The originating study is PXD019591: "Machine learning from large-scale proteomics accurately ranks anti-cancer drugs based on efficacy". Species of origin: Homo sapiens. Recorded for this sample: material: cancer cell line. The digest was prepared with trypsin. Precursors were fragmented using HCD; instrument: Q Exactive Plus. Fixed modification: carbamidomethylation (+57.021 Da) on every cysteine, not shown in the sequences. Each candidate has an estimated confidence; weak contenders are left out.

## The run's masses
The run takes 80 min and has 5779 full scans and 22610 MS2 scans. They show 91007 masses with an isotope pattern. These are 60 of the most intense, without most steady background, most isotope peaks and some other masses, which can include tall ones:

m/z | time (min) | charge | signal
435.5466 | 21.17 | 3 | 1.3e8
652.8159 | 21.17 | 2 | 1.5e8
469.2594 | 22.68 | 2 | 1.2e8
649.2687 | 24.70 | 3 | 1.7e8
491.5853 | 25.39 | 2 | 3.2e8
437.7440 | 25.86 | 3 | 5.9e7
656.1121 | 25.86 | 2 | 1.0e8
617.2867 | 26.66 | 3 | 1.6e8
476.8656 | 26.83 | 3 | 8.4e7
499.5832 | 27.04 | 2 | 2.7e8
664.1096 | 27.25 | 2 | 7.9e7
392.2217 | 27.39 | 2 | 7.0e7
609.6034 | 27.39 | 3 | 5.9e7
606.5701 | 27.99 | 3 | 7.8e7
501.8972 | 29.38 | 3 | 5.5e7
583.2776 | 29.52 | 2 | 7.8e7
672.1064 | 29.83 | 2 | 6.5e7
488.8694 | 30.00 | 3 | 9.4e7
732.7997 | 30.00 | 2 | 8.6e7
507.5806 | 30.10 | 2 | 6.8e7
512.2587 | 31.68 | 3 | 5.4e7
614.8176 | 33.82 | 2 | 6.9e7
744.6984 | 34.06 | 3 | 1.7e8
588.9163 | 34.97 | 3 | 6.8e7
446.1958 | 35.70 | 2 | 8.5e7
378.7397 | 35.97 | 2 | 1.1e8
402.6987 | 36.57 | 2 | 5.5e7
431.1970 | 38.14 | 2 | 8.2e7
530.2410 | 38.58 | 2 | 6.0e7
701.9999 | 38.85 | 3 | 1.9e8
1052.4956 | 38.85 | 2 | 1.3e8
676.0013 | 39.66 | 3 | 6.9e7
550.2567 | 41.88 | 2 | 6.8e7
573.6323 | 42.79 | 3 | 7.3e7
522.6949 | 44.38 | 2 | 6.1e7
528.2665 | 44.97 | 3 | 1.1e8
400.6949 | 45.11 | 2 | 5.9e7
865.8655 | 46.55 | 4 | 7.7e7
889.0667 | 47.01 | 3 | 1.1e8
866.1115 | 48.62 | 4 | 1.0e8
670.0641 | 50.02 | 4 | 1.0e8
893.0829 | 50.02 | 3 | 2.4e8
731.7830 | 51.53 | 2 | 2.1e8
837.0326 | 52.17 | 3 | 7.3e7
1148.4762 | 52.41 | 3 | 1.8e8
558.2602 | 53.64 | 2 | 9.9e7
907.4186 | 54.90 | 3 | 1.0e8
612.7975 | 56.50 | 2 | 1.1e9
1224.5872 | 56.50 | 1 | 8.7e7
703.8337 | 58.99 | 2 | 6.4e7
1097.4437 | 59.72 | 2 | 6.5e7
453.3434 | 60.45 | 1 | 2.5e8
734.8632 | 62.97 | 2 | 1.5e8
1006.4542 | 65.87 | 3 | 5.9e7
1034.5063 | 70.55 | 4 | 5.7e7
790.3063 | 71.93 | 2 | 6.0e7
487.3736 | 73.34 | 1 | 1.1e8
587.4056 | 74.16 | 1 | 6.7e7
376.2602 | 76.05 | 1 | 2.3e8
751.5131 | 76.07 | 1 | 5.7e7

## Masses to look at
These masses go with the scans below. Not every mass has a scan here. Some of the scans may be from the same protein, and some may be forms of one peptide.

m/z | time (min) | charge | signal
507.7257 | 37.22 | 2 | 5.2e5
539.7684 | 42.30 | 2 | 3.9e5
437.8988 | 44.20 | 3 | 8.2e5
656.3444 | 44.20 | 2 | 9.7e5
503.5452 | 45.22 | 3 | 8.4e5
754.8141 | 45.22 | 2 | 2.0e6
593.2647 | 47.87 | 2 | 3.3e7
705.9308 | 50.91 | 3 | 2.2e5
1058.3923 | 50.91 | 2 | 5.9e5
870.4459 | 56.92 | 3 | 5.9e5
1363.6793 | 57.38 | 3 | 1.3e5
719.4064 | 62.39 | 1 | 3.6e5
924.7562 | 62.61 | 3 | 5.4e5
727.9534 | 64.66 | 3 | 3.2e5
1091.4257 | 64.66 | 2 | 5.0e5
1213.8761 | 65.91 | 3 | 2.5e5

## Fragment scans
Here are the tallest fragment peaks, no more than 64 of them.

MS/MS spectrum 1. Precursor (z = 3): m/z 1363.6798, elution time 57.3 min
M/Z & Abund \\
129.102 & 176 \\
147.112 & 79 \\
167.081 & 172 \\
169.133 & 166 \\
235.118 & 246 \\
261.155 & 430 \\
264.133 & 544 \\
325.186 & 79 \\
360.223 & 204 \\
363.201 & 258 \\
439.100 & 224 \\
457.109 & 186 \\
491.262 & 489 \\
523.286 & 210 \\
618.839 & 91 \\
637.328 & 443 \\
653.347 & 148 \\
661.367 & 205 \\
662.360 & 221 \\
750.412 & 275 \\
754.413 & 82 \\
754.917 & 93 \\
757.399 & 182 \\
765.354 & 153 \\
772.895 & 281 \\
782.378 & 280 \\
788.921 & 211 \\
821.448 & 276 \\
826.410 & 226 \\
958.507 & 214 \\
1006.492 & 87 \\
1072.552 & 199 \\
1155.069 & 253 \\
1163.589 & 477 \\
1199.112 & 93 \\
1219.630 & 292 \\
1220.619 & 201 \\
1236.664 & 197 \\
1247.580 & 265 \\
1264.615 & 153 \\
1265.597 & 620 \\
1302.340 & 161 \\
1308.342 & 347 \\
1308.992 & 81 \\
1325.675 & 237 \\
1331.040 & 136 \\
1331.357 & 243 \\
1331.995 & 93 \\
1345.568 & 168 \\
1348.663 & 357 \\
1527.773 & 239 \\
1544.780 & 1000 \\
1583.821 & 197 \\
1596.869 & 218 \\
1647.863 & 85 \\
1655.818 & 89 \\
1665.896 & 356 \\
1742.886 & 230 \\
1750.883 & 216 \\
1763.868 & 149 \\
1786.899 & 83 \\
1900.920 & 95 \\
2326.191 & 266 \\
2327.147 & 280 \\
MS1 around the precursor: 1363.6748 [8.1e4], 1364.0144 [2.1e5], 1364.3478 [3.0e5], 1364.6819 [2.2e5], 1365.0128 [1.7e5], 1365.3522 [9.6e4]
Possible sequences:
#1 S[Phospho]PPVQPHTPVTISLGTAPSLQNNQPVEFNHAINYVNK [98%]
Protein: Paired amphipathic helix protein Sin3a (SIN3A, Q96ST3)
Fragment assignments: 129.102 = y1-H2O, 147.112 = y1, 167.081 = b2-H3PO4, 235.118 = int PH, 261.155 = y2, 264.133 = b3-H3PO4, 325.186 = int PVQ, 360.223 = y3, 363.201 = b4-H3PO4, 491.262 = b5-H3PO4, 523.286 = y4, 618.839 = b12-H3PO4++, 637.328 = y5, 662.360 = b13-H3PO4++, 750.412 = y6, 772.895 = y13++, 821.448 = y7, 958.507 = y8, 1072.552 = y9, 1155.069 = y20-NH3++, 1163.589 = y20++, 1236.664 = b12-H3PO4, 1264.615 = b24-NH3++, 1325.675 = y24-H2O++, 1348.663 = y11, 1544.780 = y13, 1655.818 = y14-NH3, 1665.896 = b17-H3PO4, 1750.883 = y32++, 1763.868 = b17, 1900.920 = y16

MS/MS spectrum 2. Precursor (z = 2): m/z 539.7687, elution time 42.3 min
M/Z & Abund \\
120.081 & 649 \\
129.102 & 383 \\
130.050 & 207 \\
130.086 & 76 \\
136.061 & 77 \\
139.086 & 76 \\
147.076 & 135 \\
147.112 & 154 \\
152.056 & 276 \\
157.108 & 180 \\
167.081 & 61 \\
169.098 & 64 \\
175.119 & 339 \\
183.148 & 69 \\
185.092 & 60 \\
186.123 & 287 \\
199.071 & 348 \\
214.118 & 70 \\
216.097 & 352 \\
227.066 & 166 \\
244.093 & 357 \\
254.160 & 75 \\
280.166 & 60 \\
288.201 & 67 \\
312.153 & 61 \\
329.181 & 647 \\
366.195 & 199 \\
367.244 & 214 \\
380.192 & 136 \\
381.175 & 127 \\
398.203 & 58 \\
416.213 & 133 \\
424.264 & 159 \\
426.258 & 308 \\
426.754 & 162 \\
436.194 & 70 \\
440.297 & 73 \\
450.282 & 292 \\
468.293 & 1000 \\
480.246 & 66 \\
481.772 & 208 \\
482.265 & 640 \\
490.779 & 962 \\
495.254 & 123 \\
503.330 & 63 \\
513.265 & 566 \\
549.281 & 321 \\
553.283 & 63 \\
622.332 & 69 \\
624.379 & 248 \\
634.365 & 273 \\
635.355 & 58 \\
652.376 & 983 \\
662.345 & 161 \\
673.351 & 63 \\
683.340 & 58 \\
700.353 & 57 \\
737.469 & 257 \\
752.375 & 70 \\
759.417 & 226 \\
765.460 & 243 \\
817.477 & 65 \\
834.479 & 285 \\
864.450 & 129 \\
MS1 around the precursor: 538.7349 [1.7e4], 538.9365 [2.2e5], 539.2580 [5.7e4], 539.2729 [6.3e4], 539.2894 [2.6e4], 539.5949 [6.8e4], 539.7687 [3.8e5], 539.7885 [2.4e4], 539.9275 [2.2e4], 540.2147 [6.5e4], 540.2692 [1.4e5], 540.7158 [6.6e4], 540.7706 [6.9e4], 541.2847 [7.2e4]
Possible sequences:
#1 RPLTPSLS[Phospho]Q [99%]
Protein: Coiled-coil domain-containing protein 88B (CCDC88B, A6NC98)
Fragment assignments: 130.050 = y1-NH3, 147.076 = y1, 167.081 = int PS-H2O, 185.092 = int PS, 216.097 = y2-H3PO4, 254.160 = b2, 329.181 = y3-H3PO4, 367.244 = b3, 416.213 = y4-H3PO4, 440.297 = a4, 450.282 = b4-H2O, 468.293 = b4, 490.779 = precursor-H3PO4++, 513.265 = y5-H3PO4, 624.379 = a6, 634.365 = b6-H2O, 635.355 = b6-NH3, 652.376 = b6, 737.469 = a7, 765.460 = b7, 834.479 = b8-H3PO4

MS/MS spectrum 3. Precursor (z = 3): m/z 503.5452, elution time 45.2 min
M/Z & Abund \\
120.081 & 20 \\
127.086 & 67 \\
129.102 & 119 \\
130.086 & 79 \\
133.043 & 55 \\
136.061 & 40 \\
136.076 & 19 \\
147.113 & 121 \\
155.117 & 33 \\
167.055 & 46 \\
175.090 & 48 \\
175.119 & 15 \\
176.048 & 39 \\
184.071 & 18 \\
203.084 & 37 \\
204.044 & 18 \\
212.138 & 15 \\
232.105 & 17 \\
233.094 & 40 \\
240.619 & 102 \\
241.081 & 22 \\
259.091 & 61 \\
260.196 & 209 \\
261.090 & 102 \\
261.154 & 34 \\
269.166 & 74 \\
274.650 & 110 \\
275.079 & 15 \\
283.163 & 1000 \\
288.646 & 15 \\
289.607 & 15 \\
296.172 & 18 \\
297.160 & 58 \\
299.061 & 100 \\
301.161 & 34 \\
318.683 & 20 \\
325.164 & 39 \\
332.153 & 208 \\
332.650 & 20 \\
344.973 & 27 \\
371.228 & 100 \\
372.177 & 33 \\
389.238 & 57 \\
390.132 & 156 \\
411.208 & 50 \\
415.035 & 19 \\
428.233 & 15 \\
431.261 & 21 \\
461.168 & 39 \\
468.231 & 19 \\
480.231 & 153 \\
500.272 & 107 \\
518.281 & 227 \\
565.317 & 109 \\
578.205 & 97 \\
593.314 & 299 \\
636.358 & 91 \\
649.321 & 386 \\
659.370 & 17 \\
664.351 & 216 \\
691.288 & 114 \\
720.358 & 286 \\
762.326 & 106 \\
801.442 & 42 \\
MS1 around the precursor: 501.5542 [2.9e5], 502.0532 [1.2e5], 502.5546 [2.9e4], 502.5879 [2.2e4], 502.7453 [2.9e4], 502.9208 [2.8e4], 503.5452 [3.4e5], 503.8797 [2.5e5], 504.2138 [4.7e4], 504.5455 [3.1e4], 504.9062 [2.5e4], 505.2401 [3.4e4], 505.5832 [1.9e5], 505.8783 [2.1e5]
Possible sequences:
#1 S[Phospho]RQGS[Phospho]LAMEELK [99%]
Protein: Leukosialin (SPN, P16150)
Fragment assignments: 129.102 = y1-H2O, 130.086 = y1-NH3, 147.113 = y1, 260.196 = y2, 289.607 = b5-H3PO4++, 325.164 = y5++, 371.228 = y3-H2O, 372.177 = int EEL, 389.238 = y3, 390.132 = int MEE, 411.208 = b4-H3PO4, 461.168 = int AMEE, 500.272 = y4-H2O, 518.281 = y4, 578.205 = b5-H3PO4, 649.321 = y5, 691.288 = b6-H3PO4, 720.358 = y6, 762.326 = b7-H3PO4

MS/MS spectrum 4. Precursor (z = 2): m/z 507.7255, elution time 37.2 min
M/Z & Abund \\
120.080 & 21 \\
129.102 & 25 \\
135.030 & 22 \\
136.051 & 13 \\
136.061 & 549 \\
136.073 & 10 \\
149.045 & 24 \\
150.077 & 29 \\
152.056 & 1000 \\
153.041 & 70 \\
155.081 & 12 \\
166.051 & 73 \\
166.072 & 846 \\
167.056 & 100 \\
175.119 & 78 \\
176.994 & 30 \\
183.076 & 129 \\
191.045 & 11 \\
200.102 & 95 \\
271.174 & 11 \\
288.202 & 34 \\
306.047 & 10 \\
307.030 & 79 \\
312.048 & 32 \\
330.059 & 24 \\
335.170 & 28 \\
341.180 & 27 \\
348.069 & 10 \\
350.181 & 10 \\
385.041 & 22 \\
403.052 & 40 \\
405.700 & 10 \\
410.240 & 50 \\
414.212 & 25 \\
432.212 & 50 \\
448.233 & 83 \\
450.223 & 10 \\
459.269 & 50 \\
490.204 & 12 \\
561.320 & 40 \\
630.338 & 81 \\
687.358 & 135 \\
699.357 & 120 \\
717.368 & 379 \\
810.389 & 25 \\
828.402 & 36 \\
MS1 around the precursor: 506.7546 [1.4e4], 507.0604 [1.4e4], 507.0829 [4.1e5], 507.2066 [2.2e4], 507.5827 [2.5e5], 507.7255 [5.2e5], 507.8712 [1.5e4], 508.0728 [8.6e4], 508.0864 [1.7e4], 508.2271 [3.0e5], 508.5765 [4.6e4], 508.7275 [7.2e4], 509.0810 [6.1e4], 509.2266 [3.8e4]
Possible sequences:
#1 AQSS[Phospho]LCLR [75%]
#2 AQS[Phospho]SLCLR [20%]
Protein: Coiled-coil domain-containing protein 88B (CCDC88B, A6NC98)
Fragment assignments (best match): 175.119 = y1, 183.076 = b2-NH3, 200.102 = b2, 271.174 = y2-NH3, 288.202 = y2, 448.233 = y3, 561.320 = y4, 630.338 = y5-H3PO4, 717.368 = y6-H3PO4

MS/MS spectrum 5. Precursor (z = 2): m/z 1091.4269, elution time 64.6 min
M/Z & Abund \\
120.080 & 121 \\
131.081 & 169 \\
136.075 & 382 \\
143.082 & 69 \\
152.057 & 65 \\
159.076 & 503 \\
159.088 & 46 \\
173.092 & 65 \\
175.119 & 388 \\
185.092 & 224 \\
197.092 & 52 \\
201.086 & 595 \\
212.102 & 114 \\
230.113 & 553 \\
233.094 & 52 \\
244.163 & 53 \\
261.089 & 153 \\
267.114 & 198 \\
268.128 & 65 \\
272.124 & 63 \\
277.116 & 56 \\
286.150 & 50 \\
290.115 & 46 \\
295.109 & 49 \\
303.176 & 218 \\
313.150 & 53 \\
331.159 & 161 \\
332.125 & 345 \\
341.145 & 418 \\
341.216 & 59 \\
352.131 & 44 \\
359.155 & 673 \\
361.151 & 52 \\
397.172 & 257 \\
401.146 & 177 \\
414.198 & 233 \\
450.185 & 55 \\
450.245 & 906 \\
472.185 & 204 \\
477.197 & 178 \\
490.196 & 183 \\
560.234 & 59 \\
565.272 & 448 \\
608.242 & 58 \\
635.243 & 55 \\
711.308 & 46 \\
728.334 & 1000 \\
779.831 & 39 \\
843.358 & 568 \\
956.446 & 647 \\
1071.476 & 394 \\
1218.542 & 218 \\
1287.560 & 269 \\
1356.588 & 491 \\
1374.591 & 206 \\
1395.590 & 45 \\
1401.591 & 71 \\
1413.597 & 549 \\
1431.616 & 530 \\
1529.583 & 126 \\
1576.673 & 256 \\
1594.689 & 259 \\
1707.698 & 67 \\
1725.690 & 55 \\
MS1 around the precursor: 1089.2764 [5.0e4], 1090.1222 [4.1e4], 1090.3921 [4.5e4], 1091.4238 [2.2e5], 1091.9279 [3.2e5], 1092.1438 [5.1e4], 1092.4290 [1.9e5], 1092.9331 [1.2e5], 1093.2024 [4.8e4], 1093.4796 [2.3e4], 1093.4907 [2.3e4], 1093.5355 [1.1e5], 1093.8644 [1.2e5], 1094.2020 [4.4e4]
Possible sequences:
#1 SAAEMYGSS[Phospho]FDLDYDFQR [90%]
#2 SAAEMYGS[Phospho]SFDLDYDFQR [10%]
Protein: a variant or close relative of Heterogeneous nuclear ribonucleoproteins C1/C2 (HNRNPC, P07910)
Fragment assignments (best match): 120.080 = immonium F, 131.081 = a2, 136.075 = immonium Y, 143.082 = int AA, 159.076 = b2, 173.092 = int AE-CO, 175.119 = y1, 201.086 = int AE, 212.102 = b3-H2O, 230.113 = b3, 233.094 = int EM-CO, 261.089 = int EM, 267.114 = int MY-CO, 272.124 = int AAE, 286.150 = y2-NH3, 295.109 = int MY, 303.176 = y2, 331.159 = a4, 332.125 = int AEM, 341.145 = b4-H2O, 352.131 = int MYG, 359.155 = b4, 450.245 = y3, 472.185 = b5-H2O, 490.196 = b5, 565.272 = y4, 635.243 = b6-H2O, 711.308 = y5-NH3, 728.334 = y5, 843.358 = y6, 956.446 = y7, 1071.476 = y8, 1218.542 = y9, 1287.560 = y10-H3PO4, 1374.591 = y11-H3PO4, 1431.616 = y12-H3PO4, 1529.583 = y12, 1594.689 = y13-H3PO4

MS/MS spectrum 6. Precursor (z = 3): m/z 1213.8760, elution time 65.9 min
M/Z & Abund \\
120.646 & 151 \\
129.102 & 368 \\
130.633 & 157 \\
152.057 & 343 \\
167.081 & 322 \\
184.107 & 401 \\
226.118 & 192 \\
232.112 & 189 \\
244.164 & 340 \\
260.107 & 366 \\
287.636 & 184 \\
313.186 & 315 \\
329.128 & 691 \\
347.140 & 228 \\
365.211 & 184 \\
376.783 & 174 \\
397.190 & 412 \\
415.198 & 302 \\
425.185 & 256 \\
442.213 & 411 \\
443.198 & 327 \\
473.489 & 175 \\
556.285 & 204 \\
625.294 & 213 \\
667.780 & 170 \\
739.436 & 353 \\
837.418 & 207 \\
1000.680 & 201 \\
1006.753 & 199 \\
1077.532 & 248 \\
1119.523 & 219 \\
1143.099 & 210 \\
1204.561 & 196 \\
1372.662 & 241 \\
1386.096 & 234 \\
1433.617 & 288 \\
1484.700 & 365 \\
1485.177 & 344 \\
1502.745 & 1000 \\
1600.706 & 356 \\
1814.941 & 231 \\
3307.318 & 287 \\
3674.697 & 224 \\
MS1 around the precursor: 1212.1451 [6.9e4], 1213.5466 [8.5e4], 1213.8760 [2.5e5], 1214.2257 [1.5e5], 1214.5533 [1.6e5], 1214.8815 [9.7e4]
Possible sequences:
#1 QMSIISLASMN[Deamidated]SDCSTPSKPTSESFDLELAS[Phospho]PK [65%]
#2 QMSIISLASMNSDCSTPSKPTSESFDLELAS[Phospho]PK as its M+1 isotope [25%]
Protein: Dedicator of cytokinesis protein 2 (DOCK2, Q92608)
Fragment assignments (best match): 129.102 = y1-H2O, 232.112 = a2, 244.164 = y2, 260.107 = b2, 313.186 = y3-H3PO4, 329.128 = b3-H2O, 347.140 = b3, 442.213 = b4-H2O, 443.198 = b4-NH3, 556.285 = b5-NH3, 739.436 = y7-H3PO4, 837.418 = y7, 1119.523 = b21++, 1485.177 = y28-H3PO4++, 1502.745 = y14-H3PO4, 1600.706 = y14, 1814.941 = y17-H3PO4

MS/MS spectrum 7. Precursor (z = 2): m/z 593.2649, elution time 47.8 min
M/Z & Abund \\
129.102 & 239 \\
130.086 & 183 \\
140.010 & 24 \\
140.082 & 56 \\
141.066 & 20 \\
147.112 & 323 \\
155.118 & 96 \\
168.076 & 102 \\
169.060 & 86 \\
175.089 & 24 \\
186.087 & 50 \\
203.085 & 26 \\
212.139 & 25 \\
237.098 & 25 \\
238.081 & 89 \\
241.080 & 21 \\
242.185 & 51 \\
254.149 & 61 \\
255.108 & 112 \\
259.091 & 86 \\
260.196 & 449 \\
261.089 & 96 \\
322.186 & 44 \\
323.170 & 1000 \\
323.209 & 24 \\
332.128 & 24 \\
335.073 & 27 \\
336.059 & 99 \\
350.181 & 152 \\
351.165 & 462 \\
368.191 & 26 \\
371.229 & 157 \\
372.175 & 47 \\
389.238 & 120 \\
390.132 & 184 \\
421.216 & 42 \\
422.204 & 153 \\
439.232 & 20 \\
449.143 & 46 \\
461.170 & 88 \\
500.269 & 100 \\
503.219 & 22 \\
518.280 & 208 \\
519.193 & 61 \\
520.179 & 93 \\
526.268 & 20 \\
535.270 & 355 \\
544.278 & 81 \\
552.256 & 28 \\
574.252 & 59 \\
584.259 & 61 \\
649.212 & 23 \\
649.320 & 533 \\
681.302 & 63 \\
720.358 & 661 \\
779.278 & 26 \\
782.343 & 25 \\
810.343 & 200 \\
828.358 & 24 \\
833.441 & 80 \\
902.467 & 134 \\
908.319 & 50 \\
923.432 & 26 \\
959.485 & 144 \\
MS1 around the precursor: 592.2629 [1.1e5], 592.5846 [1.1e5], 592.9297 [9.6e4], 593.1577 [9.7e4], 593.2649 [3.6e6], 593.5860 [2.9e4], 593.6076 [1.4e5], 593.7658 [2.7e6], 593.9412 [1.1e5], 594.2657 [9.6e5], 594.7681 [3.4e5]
Relative to scan 3, the neutral mass is about 323.10 Da lighter. The peaks in common include scan 3's y1, y2, y3, y4, y5 and y6.
Possible sequences:
#1 QGS[Phospho]LAMEELK [99%]
Protein: Leukosialin (SPN, P16150)
Fragment assignments: 129.102 = y1-H2O, 130.086 = y1-NH3, 147.112 = y1, 168.076 = b2-H2O, 169.060 = b2-NH3, 175.089 = int AM-CO, 186.087 = b2, 203.085 = int AM, 241.080 = int EE-H2O, 242.185 = y2-H2O, 255.108 = b3-H3PO4, 259.091 = int EE, 260.196 = y2, 261.089 = int ME, 332.128 = int AME, 335.073 = b3-H2O, 336.059 = b3-NH3, 368.191 = b4-H3PO4, 371.229 = y3-H2O, 372.175 = int EEL, 389.238 = y3, 390.132 = int MEE, 439.232 = b5-H3PO4, 449.143 = b4-NH3, 461.170 = int AMEE, 500.269 = y4-H2O, 503.219 = int MEEL, 518.280 = y4, 519.193 = b5-H2O, 520.179 = b5-NH3, 544.278 = precursor-H3PO4++, 584.259 = precursor-H2O++, 649.320 = y5, 720.358 = y6, 779.278 = b7-H2O, 828.358 = b8-H3PO4, 833.441 = y7, 902.467 = y8-H3PO4, 908.319 = b8-H2O, 959.485 = y9-H3PO4

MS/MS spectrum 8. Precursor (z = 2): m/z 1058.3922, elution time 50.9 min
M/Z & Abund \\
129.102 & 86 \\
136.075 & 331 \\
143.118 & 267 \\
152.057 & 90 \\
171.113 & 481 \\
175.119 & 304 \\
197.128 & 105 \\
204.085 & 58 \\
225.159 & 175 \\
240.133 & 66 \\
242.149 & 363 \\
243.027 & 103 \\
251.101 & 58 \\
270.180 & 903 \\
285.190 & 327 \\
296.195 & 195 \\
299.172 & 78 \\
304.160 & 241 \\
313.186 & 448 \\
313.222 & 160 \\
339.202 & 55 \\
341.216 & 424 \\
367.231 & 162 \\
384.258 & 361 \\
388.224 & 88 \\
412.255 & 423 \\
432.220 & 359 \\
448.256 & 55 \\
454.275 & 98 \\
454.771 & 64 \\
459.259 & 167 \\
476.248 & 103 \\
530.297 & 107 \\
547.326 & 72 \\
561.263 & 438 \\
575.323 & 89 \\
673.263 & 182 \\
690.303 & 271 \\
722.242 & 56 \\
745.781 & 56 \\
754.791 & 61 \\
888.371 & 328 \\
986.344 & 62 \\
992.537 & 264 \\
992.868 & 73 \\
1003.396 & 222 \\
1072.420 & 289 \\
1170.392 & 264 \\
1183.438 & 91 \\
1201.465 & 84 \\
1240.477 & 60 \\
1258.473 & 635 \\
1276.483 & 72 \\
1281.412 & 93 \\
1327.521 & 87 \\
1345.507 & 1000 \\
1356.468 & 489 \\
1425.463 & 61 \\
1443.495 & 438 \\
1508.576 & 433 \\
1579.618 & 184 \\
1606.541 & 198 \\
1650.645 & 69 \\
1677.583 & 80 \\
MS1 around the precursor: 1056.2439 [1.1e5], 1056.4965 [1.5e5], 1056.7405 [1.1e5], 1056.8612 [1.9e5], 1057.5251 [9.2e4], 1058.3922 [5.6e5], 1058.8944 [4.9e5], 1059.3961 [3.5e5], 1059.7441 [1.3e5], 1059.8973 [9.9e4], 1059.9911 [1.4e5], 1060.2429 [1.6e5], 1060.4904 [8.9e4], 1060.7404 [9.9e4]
Possible sequences:
#1 GLVAAYSGES[Phospho]DS[Phospho]EEEQER [95%]
Protein: RNA-binding protein 10 (RBM10, P98175)
Fragment assignments: 136.075 = immonium Y, 143.118 = a2, 171.113 = b2, 175.119 = y1, 242.149 = int VAA, 251.101 = int YS, 270.180 = b3, 304.160 = y2, 313.222 = a4, 341.216 = b4, 384.258 = a5, 412.255 = b5, 432.220 = y3, 547.326 = a6, 561.263 = y4, 575.323 = b6, 690.303 = y5, 722.242 = y12-H3PO4++, 888.371 = y7-H3PO4, 986.344 = y7, 1003.396 = y8-H3PO4, 1170.392 = y9-H3PO4, 1356.468 = y11-H3PO4, 1443.495 = y12-H3PO4, 1606.541 = y13-H3PO4, 1677.583 = y14-H3PO4

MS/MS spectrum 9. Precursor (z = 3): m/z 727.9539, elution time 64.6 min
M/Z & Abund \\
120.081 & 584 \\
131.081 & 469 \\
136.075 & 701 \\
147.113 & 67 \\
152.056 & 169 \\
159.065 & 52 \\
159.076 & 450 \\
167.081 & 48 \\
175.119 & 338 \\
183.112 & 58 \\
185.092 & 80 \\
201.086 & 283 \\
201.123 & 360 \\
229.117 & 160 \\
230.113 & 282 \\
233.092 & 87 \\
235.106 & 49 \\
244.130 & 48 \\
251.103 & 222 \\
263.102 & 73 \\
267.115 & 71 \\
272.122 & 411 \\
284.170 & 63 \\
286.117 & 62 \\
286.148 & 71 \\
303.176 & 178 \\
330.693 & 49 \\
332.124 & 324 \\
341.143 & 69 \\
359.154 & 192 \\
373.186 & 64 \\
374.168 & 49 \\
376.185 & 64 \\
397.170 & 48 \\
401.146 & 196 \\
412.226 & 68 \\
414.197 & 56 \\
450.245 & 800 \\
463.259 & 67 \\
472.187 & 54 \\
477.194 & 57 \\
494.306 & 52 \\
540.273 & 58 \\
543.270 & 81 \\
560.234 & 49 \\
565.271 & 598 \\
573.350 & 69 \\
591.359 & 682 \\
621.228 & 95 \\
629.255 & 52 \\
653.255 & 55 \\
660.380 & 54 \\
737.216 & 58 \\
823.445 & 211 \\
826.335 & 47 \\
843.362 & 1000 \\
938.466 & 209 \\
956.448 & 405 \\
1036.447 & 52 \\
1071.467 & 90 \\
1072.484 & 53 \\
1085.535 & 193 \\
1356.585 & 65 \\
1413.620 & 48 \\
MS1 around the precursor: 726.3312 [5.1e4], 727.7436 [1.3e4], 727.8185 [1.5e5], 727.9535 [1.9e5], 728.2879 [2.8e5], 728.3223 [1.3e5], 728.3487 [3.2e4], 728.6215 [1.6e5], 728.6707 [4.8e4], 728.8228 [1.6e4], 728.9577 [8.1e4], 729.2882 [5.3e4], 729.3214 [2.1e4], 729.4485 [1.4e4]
The same neutral mass as scan 5, at another charge and at about the same time. Recurring here: that scan's b4, y1, y2, y3, y4, y6, y7 and y8.
Possible sequences:
#1 SAAEMYGSS[Phospho]FDLDYDFQR [55%]
#2 SAAEMYGS[Phospho]SFDLDYDFQR [40%]
Protein: a variant or close relative of Heterogeneous nuclear ribonucleoproteins C1/C2 (HNRNPC, P07910)
Fragment assignments (best match): 120.081 = immonium F, 131.081 = a2, 136.075 = immonium Y, 159.076 = b2, 175.119 = y1, 201.086 = int AE, 201.123 = int DL-CO, 229.117 = int DL, 230.113 = b3, 235.106 = int FD-CO, 263.102 = int FD, 272.122 = int AAE, 286.148 = y2-NH3, 303.176 = y2, 332.124 = int AEM, 341.143 = b4-H2O, 359.154 = b4, 376.185 = int FDL, 450.245 = y3, 472.187 = b5-H2O, 565.271 = y4, 653.255 = b6, 826.335 = y6-NH3, 843.362 = y6, 956.448 = y7, 1071.467 = y8

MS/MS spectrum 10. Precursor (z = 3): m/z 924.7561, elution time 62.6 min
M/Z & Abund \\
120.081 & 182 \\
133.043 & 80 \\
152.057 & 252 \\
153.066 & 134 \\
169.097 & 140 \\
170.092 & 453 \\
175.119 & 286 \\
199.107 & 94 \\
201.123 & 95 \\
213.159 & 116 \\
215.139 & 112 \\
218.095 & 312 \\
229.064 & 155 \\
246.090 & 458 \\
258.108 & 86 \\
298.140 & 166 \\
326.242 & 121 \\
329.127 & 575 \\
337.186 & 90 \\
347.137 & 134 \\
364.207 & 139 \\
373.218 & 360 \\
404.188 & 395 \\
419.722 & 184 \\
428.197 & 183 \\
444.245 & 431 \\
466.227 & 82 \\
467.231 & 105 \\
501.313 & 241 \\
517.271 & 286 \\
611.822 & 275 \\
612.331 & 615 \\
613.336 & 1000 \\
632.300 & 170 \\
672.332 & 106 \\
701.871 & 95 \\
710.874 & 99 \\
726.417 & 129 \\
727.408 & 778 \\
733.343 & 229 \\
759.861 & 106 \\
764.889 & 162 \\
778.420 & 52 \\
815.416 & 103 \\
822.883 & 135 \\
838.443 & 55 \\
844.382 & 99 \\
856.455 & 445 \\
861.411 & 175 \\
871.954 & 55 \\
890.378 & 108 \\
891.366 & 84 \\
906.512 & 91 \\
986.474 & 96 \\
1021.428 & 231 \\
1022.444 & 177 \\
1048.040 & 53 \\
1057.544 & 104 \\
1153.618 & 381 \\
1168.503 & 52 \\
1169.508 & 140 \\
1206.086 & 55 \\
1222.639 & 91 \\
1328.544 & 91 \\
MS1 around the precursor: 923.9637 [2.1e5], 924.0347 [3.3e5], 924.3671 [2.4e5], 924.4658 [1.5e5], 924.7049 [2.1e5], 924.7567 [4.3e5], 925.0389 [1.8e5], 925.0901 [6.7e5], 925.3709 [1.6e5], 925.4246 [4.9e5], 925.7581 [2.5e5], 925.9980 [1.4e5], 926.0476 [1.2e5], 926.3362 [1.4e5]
Possible sequences:
#1 NMTVEQLLTGS[Phospho]PTS[Phospho]PTVEPEKPTR [98%]
Protein: (E3-independent) E2 ubiquitin-conjugating enzyme (UBE2O, Q9C0C9)
Fragment assignments: 175.119 = y1, 199.107 = int PT, 201.123 = int TV, 215.139 = int LT, 218.095 = a2, 229.064 = b2-NH3, 246.090 = b2, 258.108 = int EQ, 329.127 = b3-H2O, 347.137 = b3, 364.207 = y6++, 373.218 = y3, 419.722 = y7-H2O++, 428.197 = b4-H2O, 501.313 = y4, 611.822 = y11-H3PO4++, 710.874 = y13-H3PO4++, 727.408 = y6, 759.861 = y13++, 822.883 = y15-H3PO4++, 838.443 = y7-H2O, 856.455 = y7, 1153.618 = y10, 1222.639 = y11-H3PO4

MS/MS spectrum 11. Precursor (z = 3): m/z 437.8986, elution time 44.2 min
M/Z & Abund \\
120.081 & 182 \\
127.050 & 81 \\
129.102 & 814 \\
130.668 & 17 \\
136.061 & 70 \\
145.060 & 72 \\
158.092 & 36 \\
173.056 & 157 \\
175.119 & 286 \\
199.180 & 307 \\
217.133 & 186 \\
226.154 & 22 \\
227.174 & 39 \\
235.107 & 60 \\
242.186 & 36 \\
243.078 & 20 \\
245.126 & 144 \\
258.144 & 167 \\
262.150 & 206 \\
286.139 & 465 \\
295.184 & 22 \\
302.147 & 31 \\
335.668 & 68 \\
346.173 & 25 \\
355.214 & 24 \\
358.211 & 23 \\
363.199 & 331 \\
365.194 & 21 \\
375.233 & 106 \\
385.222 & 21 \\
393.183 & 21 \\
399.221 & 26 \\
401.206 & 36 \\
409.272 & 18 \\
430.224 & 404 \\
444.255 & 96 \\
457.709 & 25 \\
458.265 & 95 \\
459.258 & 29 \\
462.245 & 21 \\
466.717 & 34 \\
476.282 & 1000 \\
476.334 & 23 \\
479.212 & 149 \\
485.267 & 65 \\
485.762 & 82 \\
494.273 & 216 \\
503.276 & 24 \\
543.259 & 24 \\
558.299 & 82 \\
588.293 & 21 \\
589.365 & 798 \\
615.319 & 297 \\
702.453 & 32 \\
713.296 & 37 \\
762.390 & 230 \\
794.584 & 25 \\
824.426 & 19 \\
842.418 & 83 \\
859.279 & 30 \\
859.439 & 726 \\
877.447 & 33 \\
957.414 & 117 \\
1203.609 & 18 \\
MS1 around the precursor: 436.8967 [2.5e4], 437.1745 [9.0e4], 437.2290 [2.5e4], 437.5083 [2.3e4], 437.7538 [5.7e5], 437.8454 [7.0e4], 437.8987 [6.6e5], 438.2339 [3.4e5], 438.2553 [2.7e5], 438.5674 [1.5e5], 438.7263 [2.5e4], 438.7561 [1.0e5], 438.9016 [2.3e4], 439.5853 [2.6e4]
Possible sequences:
#1 ILKPFGNS[Phospho]ISR [99%]
Protein: Delta(14)-sterol reductase LBR (LBR, Q14739)
Fragment assignments: 120.081 = immonium F, 158.092 = y1-NH3, 175.119 = y1, 199.180 = a2, 226.154 = int KP, 227.174 = b2, 242.186 = int LK, 245.126 = y2-NH3, 262.150 = y2, 302.147 = int PFG, 358.211 = y3-NH3, 375.233 = y3, 430.224 = y8-H3PO4++, 444.255 = y4-H3PO4, 479.212 = y8++, 494.273 = y9-H3PO4++, 543.259 = y9++, 558.299 = y5-H3PO4, 615.319 = y6-H3PO4, 713.296 = y6, 762.390 = y7-H3PO4, 859.439 = y8-H3PO4, 957.414 = y8

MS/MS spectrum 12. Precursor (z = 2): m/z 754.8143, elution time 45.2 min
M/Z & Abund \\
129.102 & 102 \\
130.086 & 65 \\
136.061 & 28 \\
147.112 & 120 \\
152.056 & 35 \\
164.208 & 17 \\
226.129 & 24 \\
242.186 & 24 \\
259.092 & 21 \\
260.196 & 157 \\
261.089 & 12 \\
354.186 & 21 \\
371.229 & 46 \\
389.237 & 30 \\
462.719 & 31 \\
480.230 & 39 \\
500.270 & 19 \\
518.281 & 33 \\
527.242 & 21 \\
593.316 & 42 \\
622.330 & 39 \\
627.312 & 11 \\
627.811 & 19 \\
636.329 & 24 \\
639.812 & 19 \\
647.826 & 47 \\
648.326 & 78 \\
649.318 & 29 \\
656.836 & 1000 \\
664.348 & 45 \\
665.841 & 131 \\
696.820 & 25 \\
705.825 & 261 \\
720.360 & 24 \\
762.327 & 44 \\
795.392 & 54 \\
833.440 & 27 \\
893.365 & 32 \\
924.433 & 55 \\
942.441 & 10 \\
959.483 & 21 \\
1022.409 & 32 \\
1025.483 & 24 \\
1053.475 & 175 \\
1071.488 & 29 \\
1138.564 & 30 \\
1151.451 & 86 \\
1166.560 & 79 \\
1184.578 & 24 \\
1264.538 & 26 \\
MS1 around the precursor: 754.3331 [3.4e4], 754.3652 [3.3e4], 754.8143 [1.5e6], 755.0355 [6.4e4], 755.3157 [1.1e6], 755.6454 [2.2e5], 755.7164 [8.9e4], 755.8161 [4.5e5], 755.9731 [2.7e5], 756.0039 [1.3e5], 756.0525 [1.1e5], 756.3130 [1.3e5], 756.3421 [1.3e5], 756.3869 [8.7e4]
Same neutral mass as scan 3, at another charge and at about the same time. Recurring here: scan 3's y1, y2, y3, y4, y5 and y6.
Possible sequences:
#1 S[Phospho]RQGS[Phospho]LAMEELK [99%]
Protein: Leukosialin (SPN, P16150)
Fragment assignments: 129.102 = y1-H2O, 130.086 = y1-NH3, 147.112 = y1, 226.129 = b2-H3PO4, 242.186 = y2-H2O, 260.196 = y2, 354.186 = b3-H3PO4, 371.229 = y3-H2O, 389.237 = y3, 500.270 = y4-H2O, 518.281 = y4, 622.330 = y11-H3PO4++, 649.318 = y5, 705.825 = precursor-H3PO4++, 720.360 = y6, 762.327 = b7-H3PO4, 833.440 = y7, 893.365 = b8-H3PO4, 959.483 = y9-H3PO4, 1022.409 = b9-H3PO4, 1151.451 = b10-H3PO4, 1264.538 = b11-H3PO4

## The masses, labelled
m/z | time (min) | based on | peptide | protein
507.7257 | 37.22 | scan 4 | AQSS[Phospho]LCLR (site uncertain) | CCDC88B
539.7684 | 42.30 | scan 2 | RPLTPSLS[Phospho]Q | CCDC88B
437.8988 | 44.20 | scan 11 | ILKPFGNS[Phospho]ISR | LBR
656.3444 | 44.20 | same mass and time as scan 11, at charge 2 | ILKPFGNS[Phospho]ISR | LBR
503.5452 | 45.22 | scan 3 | S[Phospho]RQGS[Phospho]LAMEELK | SPN
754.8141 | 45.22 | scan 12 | S[Phospho]RQGS[Phospho]LAMEELK | SPN
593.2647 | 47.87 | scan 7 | QGS[Phospho]LAMEELK | SPN
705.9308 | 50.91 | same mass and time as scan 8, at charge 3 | GLVAAYSGES[Phospho]DS[Phospho]EEEQER | RBM10
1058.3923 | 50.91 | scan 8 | GLVAAYSGES[Phospho]DS[Phospho]EEEQER | RBM10
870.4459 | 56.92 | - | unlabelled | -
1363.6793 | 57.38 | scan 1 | S[Phospho]PPVQPHTPVTISLGTAPSLQNNQPVEFNHAINYVNK | SIN3A
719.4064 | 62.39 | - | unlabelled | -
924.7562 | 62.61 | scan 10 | NMTVEQLLTGS[Phospho]PTS[Phospho]PTVEPEKPTR | UBE2O
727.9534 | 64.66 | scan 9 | SAAEMYGSS[Phospho]FDLDYDFQR (site uncertain) | a variant or close relative of HNRNPC
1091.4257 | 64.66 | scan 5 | SAAEMYGSS[Phospho]FDLDYDFQR (site uncertain) | a variant or close relative of HNRNPC
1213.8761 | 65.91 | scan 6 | QMSIISLASMN[Deamidated]SDCSTPSKPTSESFDLELAS[Phospho]PK (uncertain) | DOCK2

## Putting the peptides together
- Scans 2 and 4: 2 peptides of Coiled-coil domain-containing protein 88B (CCDC88B, A6NC98). These scans cover residues 1377-1384 and 1468-1476 of its 1476 residues.
- Scans 3, 7 and 12: 2 peptides of Leukosialin (SPN, P16150). These scans cover residues 351-362 of its 400 residues.